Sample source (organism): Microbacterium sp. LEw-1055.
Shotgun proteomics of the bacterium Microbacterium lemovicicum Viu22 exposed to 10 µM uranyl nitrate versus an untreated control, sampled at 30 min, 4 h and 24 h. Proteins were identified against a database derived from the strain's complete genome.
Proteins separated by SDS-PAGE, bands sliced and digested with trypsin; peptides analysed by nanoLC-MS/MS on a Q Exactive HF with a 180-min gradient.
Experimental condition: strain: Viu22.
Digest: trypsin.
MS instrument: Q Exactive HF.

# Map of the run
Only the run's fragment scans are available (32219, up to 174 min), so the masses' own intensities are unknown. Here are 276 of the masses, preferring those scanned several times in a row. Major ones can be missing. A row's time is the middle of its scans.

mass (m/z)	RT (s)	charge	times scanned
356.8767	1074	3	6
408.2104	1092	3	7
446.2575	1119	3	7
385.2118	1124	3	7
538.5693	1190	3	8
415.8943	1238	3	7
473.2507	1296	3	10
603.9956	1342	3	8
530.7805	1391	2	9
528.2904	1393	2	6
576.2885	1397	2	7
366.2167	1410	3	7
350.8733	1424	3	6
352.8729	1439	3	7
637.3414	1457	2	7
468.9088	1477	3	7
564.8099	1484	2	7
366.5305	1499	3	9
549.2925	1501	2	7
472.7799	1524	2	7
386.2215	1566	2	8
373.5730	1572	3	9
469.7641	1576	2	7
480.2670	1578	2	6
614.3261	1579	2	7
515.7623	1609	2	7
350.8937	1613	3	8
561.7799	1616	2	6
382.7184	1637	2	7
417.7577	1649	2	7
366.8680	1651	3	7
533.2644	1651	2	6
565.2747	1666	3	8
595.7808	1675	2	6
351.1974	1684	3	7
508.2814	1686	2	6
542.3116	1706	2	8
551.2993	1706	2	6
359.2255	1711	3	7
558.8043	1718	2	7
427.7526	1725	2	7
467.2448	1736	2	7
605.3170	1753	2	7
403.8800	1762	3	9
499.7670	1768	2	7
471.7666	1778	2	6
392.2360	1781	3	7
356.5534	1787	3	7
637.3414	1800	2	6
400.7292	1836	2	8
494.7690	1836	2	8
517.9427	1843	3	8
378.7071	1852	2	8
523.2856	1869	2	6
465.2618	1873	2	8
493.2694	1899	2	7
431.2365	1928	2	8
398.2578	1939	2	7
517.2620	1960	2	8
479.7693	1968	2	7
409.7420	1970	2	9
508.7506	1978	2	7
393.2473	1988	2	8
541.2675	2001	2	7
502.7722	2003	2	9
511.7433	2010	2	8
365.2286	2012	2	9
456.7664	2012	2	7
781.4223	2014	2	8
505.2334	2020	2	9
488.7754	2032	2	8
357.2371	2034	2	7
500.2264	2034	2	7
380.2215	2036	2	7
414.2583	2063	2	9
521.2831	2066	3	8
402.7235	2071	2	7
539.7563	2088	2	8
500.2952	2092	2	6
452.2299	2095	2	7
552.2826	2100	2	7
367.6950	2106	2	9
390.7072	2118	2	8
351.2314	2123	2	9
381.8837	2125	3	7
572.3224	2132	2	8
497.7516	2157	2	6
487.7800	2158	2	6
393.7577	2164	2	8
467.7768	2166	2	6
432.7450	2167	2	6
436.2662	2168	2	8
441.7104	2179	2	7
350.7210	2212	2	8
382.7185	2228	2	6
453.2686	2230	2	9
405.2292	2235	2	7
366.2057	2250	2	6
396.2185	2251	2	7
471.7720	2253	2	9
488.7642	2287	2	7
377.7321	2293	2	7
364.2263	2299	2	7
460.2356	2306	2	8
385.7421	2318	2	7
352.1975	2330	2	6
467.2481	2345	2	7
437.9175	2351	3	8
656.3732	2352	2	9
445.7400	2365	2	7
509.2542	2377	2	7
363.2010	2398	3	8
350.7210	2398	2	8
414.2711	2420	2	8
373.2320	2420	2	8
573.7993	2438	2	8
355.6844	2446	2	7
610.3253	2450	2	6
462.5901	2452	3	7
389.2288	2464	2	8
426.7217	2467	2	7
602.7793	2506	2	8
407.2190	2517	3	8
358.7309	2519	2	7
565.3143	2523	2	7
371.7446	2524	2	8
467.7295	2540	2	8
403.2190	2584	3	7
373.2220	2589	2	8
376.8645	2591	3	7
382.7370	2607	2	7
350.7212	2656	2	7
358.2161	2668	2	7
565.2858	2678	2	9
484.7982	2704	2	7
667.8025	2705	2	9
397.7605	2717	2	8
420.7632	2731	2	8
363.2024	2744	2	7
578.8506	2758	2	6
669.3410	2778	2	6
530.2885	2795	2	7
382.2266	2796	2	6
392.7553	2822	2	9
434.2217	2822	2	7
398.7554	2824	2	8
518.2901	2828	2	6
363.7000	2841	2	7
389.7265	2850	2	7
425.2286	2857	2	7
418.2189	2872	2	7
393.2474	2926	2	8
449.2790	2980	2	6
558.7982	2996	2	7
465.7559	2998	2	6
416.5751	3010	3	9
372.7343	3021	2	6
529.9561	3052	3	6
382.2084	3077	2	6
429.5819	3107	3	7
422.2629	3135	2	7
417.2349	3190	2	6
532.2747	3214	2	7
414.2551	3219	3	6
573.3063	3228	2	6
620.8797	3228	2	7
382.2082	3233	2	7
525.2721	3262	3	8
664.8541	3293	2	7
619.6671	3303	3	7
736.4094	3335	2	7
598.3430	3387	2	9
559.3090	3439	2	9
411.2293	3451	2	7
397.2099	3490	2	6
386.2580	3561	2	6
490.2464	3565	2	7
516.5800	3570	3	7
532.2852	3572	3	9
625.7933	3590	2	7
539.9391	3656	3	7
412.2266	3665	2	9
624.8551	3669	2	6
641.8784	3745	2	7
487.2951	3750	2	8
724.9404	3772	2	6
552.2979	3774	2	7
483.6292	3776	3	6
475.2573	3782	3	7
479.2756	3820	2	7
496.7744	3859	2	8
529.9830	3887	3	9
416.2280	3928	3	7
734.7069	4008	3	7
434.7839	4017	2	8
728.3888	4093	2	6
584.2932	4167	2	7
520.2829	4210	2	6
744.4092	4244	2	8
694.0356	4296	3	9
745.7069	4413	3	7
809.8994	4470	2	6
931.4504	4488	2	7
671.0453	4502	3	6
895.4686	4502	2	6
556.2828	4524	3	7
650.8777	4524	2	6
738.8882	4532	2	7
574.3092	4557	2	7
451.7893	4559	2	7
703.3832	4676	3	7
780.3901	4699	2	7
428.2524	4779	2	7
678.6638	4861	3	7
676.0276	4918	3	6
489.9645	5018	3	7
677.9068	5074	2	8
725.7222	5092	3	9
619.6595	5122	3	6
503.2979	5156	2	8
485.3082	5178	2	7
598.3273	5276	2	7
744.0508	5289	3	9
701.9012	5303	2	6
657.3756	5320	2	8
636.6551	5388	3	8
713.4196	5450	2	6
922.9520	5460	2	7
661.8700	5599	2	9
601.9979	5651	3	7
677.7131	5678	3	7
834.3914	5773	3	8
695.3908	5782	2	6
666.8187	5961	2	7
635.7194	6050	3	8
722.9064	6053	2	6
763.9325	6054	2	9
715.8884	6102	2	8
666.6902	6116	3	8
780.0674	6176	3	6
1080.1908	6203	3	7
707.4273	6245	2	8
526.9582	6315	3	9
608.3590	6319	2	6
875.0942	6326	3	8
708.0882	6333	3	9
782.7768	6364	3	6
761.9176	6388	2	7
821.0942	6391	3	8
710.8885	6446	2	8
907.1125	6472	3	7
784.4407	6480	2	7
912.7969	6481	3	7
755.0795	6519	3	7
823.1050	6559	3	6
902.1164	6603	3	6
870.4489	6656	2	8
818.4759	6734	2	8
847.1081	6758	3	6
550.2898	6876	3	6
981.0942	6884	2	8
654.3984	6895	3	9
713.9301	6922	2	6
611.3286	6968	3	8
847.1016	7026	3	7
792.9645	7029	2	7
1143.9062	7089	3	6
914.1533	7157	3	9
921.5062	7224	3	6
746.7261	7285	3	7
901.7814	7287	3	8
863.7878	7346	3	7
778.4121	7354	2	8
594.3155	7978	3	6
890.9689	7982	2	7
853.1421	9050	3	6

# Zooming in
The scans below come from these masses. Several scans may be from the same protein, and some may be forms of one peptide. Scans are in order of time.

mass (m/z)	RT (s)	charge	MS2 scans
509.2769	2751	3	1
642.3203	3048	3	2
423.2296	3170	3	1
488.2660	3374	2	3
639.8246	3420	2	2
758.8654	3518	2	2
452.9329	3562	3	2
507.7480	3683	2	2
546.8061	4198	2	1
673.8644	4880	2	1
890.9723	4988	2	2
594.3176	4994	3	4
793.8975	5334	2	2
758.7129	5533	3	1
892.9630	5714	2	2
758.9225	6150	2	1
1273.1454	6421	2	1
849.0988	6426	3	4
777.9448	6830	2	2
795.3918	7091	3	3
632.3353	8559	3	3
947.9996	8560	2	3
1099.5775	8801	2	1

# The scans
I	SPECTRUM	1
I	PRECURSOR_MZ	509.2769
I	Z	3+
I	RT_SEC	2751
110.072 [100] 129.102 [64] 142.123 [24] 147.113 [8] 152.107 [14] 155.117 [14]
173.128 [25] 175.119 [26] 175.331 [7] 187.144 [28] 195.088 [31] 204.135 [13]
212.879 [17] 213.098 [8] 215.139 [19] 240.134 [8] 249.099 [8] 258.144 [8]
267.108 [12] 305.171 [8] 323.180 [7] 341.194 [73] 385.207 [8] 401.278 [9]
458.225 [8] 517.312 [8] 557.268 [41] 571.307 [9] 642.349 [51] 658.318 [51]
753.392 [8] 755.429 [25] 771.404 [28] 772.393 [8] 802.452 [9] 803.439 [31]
Rank 1: KEELAAILTSEHGK
Conf.: confident, 99%
Interpreted peaks: 147.113: y1, 204.135: y2, 341.194: y3, 557.268: y5, 658.318: y6, 771.404: y7, 258.144: b2, 571.307: b5, 642.349: b6, 755.429: b7, 129.102: y1-H2O, 323.180: y3-H2O, 753.392: y7-H2O, 240.134: b2-H2O, 187.144: LT-CO internal, 195.088: HG internal, 215.139: LT internal, 249.099: EH-H2O internal, 267.108: EH internal, 385.207: ELAA internal, 110.072: imm. H

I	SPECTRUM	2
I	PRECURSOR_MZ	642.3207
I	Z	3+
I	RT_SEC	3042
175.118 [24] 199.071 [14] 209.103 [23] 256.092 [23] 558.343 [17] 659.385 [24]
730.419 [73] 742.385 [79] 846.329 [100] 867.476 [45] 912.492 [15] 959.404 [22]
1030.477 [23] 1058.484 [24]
Rank 1: GRDGDETDIVHATAAQLR
Conf.: fairly confident, 90%
Interpreted peaks: 175.118: y1, 558.343: y5, 659.385: y6, 730.419: y7, 867.476: y8, 846.329: b8, 959.404: b9, 1058.484: b10, 1030.477: a10, 209.103: HA internal

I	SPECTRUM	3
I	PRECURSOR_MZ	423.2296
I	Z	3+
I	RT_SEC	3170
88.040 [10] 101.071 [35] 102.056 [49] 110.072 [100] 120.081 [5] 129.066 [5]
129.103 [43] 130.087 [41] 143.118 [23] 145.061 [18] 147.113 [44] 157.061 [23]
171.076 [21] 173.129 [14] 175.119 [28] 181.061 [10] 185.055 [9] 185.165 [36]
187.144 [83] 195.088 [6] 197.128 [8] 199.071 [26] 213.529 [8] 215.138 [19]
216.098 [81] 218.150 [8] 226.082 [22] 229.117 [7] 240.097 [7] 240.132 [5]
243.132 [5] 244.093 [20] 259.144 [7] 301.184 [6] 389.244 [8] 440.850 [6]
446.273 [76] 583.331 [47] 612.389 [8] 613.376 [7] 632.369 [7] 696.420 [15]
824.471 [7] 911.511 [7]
Rank 1: NELSGALHGLTR
Conf.: confident, 99%
Interpreted peaks: 175.119: y1, 389.244: y3, 446.273: y4, 583.331: y5, 696.420: y6, 824.471: y8, 911.511: y9, 244.093: b2, 259.144: y2-NH3, 226.082: b2-H2O, 216.098: a2, 101.071: GA-CO internal, 129.066: GA internal, 145.061: SG internal, 187.144: LT-CO internal, 195.088: HG internal, 197.128: LT-H2O internal, 215.138: LT internal, 243.132: EL internal, 102.056: imm. E, 110.072: imm. H

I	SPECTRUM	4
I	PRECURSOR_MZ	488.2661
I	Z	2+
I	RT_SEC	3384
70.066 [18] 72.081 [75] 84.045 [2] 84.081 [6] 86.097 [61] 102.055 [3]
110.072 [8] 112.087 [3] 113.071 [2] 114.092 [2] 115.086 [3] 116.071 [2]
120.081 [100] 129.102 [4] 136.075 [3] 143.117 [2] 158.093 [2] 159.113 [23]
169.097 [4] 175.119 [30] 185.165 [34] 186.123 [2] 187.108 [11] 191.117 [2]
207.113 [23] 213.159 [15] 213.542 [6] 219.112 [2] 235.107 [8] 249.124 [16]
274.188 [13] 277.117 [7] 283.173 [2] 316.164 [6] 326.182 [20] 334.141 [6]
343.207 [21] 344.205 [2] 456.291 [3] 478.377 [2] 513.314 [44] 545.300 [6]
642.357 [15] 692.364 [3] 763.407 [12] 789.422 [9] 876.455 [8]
Rank 1: VSFEGLPAR
Conf.: confident, 99%
Interpreted peaks: 175.119: y1, 343.207: y3, 456.291: y4, 513.314: y5, 642.357: y6, 789.422: y7, 876.455: y8, 187.108: b2, 158.093: y1-NH3, 326.182: y3-NH3, 169.097: b2-H2O, 316.164: b3-H2O, 159.113: a2, 207.113: SF-CO internal, 235.107: SF internal, 249.124: FE-CO internal, 277.117: FE internal, 334.141: FEG internal, 70.066: imm. P, 72.081: imm. V, 84.045: imm. E-H2O, 86.097: imm. L/I, 102.055: imm. E, 112.087: imm. R-NH3, 120.081: imm. F

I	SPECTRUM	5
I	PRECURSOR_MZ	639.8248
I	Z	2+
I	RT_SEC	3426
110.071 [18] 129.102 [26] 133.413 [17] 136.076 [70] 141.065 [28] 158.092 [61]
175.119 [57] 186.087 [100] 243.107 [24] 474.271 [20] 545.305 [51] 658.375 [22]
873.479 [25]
Rank 1: NAGYNTLAGLER
Conf.: confident, 99%
Interpreted peaks: 175.119: y1, 474.271: y4, 545.305: y5, 873.479: y8, 186.087: b2, 243.107: b3, 158.092: a2, 136.076: imm. Y

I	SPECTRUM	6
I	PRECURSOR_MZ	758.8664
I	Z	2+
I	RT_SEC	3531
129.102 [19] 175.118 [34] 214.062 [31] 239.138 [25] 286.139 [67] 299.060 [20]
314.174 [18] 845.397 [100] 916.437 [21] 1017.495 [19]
Rank 1: [+42.0106]-TLGDATAPDAAASTGR
Conf.: fairly confident, 90%
Interpreted peaks: 175.118: y1, 845.397: y9, 916.437: y10, 1017.495: y11, 314.174: b3, 239.138: b2-H2O, 286.139: LGD internal

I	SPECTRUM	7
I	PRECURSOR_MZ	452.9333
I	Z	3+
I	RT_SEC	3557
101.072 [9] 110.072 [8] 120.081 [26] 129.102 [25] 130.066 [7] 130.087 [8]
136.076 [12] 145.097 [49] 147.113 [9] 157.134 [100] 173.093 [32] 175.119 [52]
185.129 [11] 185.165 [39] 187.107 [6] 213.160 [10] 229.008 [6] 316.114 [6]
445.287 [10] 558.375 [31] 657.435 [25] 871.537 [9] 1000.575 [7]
Rank 1: AITAEDVVLAAKR
Conf.: confident, 99%
Interpreted peaks: 175.119: y1, 445.287: y4, 558.375: y5, 657.435: y6, 871.537: y8, 1000.575: y9, 185.129: b2, 157.134: a2, 145.097: TA-CO internal, 173.093: TA internal, 185.165: VL-CO internal, 213.160: VL internal, 316.114: AED internal

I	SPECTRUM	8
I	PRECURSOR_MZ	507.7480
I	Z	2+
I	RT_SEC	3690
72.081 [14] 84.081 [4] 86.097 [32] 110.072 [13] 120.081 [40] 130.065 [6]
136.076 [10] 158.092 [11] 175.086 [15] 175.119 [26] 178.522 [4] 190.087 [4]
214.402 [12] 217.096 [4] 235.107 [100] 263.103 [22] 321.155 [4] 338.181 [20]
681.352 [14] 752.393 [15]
Rank 1: DFATIEYR
Conf.: confident, 99%
Interpreted peaks: 175.119: y1, 338.181: y2, 681.352: y5, 752.393: y6, 263.103: b2, 158.092: y1-NH3, 321.155: y2-NH3, 235.107: a2, 86.097: imm. L/I, 120.081: imm. F, 136.076: imm. Y

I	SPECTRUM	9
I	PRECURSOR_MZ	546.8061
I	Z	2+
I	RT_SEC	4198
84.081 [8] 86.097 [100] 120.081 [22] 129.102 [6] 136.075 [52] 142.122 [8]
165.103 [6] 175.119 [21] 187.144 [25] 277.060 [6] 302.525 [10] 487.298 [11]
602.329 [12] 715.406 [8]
Rank 1: ITYLDALQR
Conf.: confident, 99%
Interpreted peaks: 175.119: y1, 487.298: y4, 602.329: y5, 715.406: y6, 187.144: a2, 86.097: imm. L/I, 136.075: imm. Y

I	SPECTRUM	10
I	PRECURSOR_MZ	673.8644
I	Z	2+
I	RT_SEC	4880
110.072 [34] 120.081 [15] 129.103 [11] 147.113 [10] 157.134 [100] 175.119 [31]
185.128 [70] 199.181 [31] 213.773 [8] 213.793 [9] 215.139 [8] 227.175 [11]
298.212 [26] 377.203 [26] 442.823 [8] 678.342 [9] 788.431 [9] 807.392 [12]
Rank 1: AILLEEGMLTEK
Conf.: confident, 99%
Interpreted peaks: 147.113: y1, 377.203: y3, 678.342: y6, 807.392: y7, 185.128: b2, 298.212: b3, 129.103: y1-H2O, 157.134: a2, 199.181: IL-CO internal, 215.139: LT internal, 227.175: IL internal

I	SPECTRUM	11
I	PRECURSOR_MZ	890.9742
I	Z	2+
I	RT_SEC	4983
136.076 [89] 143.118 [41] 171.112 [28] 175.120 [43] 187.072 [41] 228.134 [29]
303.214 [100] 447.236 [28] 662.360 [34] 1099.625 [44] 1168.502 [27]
Rank 1: AVGYFGSPLAGVPFDKR
Conf.: fairly confident, 90%
Interpreted peaks: 175.120: y1, 303.214: y2, 662.360: y5, 1099.625: y10, 171.112: b2, 228.134: b3, 143.118: a2, 136.076: imm. Y

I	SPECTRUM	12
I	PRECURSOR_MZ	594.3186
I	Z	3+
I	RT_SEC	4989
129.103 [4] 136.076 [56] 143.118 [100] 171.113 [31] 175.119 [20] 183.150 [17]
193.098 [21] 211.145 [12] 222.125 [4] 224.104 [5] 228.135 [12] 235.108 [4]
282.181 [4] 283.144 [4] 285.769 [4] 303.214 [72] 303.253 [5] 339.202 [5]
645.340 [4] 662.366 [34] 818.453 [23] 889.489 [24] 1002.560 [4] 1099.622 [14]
Same neutral mass as scan 11, at another charge and at about the same time. Recurring here: that scan's b2, b3, y1, y2, y5 and y10.
Rank 1: AVGYFGSPLAGVPFDKR
Conf.: confident, 99%
Interpreted peaks: 175.119: y1, 303.214: y2, 662.366: y5, 818.453: y7, 889.489: y8, 1099.622: y10, 171.113: b2, 228.135: b3, 645.340: y5-NH3, 143.118: a2, 183.150: PL-CO internal, 211.145: PL internal, 282.181: PLA internal, 339.202: PLAG internal, 136.076: imm. Y

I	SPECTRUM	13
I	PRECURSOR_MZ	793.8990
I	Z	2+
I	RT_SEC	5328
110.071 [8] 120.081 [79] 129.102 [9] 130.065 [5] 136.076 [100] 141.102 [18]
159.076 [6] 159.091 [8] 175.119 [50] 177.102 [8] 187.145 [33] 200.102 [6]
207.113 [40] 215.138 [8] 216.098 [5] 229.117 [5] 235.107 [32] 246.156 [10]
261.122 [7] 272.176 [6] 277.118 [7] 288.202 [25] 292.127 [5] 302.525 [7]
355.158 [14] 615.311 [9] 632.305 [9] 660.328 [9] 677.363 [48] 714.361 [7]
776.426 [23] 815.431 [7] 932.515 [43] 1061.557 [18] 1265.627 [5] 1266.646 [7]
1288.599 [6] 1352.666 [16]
Rank 1: YASGFEGVVPYIER
Conf.: fairly confident, 90%
Interpreted peaks: 175.119: y1, 677.363: y5, 776.426: y6, 932.515: y8, 1061.557: y9, 1352.666: y12, 235.107: b2, 660.328: y5-NH3, 207.113: a2, 159.076: AS internal, 216.098: ASG internal, 261.122: PY internal, 277.118: FE internal, 292.127: SGF internal, 120.081: imm. F, 136.076: imm. Y

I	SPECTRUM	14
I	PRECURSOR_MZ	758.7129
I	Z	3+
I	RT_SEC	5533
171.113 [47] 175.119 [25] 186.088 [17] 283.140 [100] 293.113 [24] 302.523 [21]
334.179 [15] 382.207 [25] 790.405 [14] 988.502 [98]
Rank 1: AVYEPGQVVEVDPTSMHLFR
Conf.: fairly confident, 90%
Interpreted peaks: 175.119: y1, 790.405: y6, 988.502: y8, 171.113: b2, 334.179: b3, 186.088: GQ internal, 283.140: PGQ internal, 293.113: YE internal, 382.207: PGQV internal

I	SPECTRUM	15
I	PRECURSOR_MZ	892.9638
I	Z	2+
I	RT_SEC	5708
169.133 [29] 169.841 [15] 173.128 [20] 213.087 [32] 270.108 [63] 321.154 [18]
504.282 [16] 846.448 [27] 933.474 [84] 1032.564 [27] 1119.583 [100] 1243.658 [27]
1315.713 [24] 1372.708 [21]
Rank 1: SLPDGPVSVSGWVETVR
Conf.: fairly confident, 90%
Interpreted peaks: 504.282: y4, 846.448: y7, 933.474: y8, 1032.564: y9, 1119.583: y10, 1315.713: y12, 1372.708: y13, 173.128: a2, 213.087: PD internal, 270.108: PDG internal

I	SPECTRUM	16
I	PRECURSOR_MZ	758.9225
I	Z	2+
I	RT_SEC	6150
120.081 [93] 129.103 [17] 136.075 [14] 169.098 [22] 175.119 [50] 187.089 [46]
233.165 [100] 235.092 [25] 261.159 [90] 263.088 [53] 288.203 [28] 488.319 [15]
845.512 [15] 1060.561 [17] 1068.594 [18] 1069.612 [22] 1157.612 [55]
Rank 1: LFVPTDQLDLLSR
Conf.: fairly confident, 90%
Interpreted peaks: 175.119: y1, 488.319: y4, 1060.561: y9, 1157.612: y10, 261.159: b2, 233.165: a2, 120.081: imm. F

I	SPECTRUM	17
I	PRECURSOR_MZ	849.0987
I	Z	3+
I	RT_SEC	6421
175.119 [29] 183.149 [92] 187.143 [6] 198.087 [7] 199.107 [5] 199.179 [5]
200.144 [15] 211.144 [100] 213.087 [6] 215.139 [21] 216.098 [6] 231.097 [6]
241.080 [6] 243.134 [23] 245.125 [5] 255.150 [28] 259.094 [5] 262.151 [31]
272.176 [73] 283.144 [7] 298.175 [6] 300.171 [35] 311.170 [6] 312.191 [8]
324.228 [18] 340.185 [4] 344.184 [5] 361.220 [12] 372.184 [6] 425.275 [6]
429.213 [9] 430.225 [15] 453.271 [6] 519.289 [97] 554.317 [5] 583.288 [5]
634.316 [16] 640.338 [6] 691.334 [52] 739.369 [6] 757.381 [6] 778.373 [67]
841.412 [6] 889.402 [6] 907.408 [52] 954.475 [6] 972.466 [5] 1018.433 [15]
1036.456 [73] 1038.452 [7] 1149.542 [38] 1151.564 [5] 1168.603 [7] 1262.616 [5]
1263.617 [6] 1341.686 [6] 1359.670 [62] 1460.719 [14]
Rank 1: WLETAGVNTLTPLIEESGDGTVSR
Conf.: confident, 99%
Interpreted peaks: 175.119: y1, 262.151: y2, 361.220: y3, 519.289: y5, 634.316: y6, 691.334: y7, 778.373: y8, 907.408: y9, 1036.456: y10, 1149.542: y11, 1262.616: y12, 1359.670: y13, 1460.719: y14, 300.171: b2, 429.213: b3, 757.381: b7, 972.466: b9, 245.125: y2-NH3, 889.402: y9-H2O, 1018.433: y10-H2O, 1341.686: y13-H2O, 583.288: b5-H2O, 739.369: b7-H2O, 954.475: b9-H2O, 1168.603: b11-H2O, 272.176: a2, 183.149: PL-CO internal, 187.143: TL-CO internal, 198.087: NT-H2O internal, 199.107: TP internal, 211.144: PL internal, 213.087: ET-H2O internal, 215.139: TL internal, 216.098: NT internal, 231.097: ET internal, 241.080: EE-H2O internal, 243.134: LE internal, 259.094: EE internal, 312.191: LTP internal, 324.228: PLI internal, 344.184: LET internal, 372.184: GVNT internal, 425.275: LTPL internal, 453.271: PLIE internal, 1263.617: y12 13C

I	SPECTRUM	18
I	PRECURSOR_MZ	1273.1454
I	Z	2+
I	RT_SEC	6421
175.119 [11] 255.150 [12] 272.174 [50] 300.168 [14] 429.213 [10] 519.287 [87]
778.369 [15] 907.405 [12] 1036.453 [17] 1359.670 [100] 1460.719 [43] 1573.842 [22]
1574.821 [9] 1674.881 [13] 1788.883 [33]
Same neutral mass as scan 17, at another charge and at about the same time. Shared peaks include that scan's b3, y1, y5, y8, y9, y10, y13 and y14.
Rank 1: WLETAGVNTLTPLIEESGDGTVSR
Conf.: fairly confident, 90%
Interpreted peaks: 175.119: y1, 519.287: y5, 778.369: y8, 907.405: y9, 1036.453: y10, 1359.670: y13, 1460.719: y14, 1788.883: y17, 300.168: b2, 429.213: b3, 272.174: a2

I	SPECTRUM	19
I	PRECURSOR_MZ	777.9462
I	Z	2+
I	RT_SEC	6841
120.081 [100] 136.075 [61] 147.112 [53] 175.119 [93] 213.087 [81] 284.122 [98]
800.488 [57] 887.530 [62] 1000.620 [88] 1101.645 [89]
Rank 1: VPDAATLSSALAVLAR
Conf.: fairly confident, 90%
Interpreted peaks: 175.119: y1, 800.488: y8, 887.530: y9, 1000.620: y10, 1101.645: y11, 213.087: PD internal, 284.122: PDA internal

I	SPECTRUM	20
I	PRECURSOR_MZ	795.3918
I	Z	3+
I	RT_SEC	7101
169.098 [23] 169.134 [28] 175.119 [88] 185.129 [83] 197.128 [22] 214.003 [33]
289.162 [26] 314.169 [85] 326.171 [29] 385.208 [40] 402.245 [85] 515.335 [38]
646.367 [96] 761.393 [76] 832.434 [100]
Rank 1: LAEIAADPVEVDDDVADMIINR
Conf.: fairly confident, 90%
Interpreted peaks: 175.119: y1, 289.162: y2, 402.245: y3, 515.335: y4, 646.367: y5, 761.393: y6, 832.434: y7, 185.129: b2, 314.169: b3, 169.134: PV-CO internal, 197.128: PV internal, 326.171: PVE internal, 385.208: AEIA internal

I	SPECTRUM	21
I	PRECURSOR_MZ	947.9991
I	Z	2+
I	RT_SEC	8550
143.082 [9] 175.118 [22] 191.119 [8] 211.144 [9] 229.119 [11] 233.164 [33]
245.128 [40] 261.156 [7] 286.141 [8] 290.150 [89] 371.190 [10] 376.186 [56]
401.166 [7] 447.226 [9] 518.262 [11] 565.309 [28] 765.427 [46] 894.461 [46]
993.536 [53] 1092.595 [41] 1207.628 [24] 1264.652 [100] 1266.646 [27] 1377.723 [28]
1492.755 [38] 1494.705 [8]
Rank 1: AAFLDLGDVVESLGGLYR
Conf.: confident, 99%
Interpreted peaks: 175.118: y1, 565.309: y5, 765.427: y7, 894.461: y8, 993.536: y9, 1092.595: y10, 1207.628: y11, 1264.652: y12, 1377.723: y13, 1492.755: y14, 143.082: b2, 290.150: b3, 518.262: b5, 229.119: LD internal, 286.141: DLG internal, 371.190: GDVV internal, 376.186: FLD internal, 401.166: DLGD internal, 447.226: AFLD internal

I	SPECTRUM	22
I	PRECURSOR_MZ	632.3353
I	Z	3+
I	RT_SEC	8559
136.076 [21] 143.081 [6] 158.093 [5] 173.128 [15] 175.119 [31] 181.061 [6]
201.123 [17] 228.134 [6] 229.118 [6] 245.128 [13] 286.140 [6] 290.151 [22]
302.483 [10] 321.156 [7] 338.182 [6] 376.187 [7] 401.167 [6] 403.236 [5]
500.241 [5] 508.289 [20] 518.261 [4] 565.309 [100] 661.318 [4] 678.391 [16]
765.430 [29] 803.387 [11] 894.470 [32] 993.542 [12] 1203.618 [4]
Same neutral mass as scan 21, at another charge and at about the same time. Recurring here: scan 21's b2, b3, b5, y1, y5, y7, y8 and y9.
Rank 1: AAFLDLGDVVESLGGLYR
Conf.: confident, 99%
Interpreted peaks: 175.119: y1, 338.182: y2, 508.289: y4, 565.309: y5, 678.391: y6, 765.430: y7, 894.470: y8, 993.542: y9, 143.081: b2, 290.151: b3, 403.236: b4, 518.261: b5, 803.387: b8, 158.093: y1-NH3, 321.156: y2-NH3, 173.128: SL-CO internal, 201.123: SL internal, 228.134: LGG internal, 229.118: LD internal, 286.140: DLG internal, 376.187: FLD internal, 401.167: DLGD internal, 136.076: imm. Y

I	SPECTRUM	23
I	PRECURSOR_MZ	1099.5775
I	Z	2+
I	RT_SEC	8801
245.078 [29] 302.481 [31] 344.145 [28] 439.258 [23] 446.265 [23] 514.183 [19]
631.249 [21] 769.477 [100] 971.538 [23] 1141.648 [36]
Rank 1: ESADEVLEALGISDPLLDLAK
Conf.: fairly confident, 90%
Interpreted peaks: 446.265: y4, 769.477: y7, 971.538: y9, 1141.648: y11, 631.249: b6, 514.183: b5-H2O, 245.078: DE internal, 344.145: DEV internal, 439.258: DPLL internal

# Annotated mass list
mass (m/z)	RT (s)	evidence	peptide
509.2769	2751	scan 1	KEELAAILTSEHGK
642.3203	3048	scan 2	GRDGDETDIVHATAAQLR
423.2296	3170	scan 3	NELSGALHGLTR
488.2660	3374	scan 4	VSFEGLPAR
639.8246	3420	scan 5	NAGYNTLAGLER
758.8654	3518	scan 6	[+42.0106]-TLGDATAPDAAASTGR
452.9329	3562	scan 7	AITAEDVVLAAKR
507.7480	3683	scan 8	DFATIEYR
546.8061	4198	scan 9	ITYLDALQR
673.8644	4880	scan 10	AILLEEGMLTEK
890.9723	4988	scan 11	AVGYFGSPLAGVPFDKR
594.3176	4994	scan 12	AVGYFGSPLAGVPFDKR
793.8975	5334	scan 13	YASGFEGVVPYIER
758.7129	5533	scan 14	AVYEPGQVVEVDPTSMHLFR
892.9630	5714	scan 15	SLPDGPVSVSGWVETVR
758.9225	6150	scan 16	LFVPTDQLDLLSR
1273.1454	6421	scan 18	WLETAGVNTLTPLIEESGDGTVSR
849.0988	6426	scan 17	WLETAGVNTLTPLIEESGDGTVSR
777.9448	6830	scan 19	VPDAATLSSALAVLAR
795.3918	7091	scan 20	LAEIAADPVEVDDDVADMIINR
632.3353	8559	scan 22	AAFLDLGDVVESLGGLYR
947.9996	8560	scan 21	AAFLDLGDVVESLGGLYR
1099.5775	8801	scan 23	ESADEVLEALGISDPLLDLAK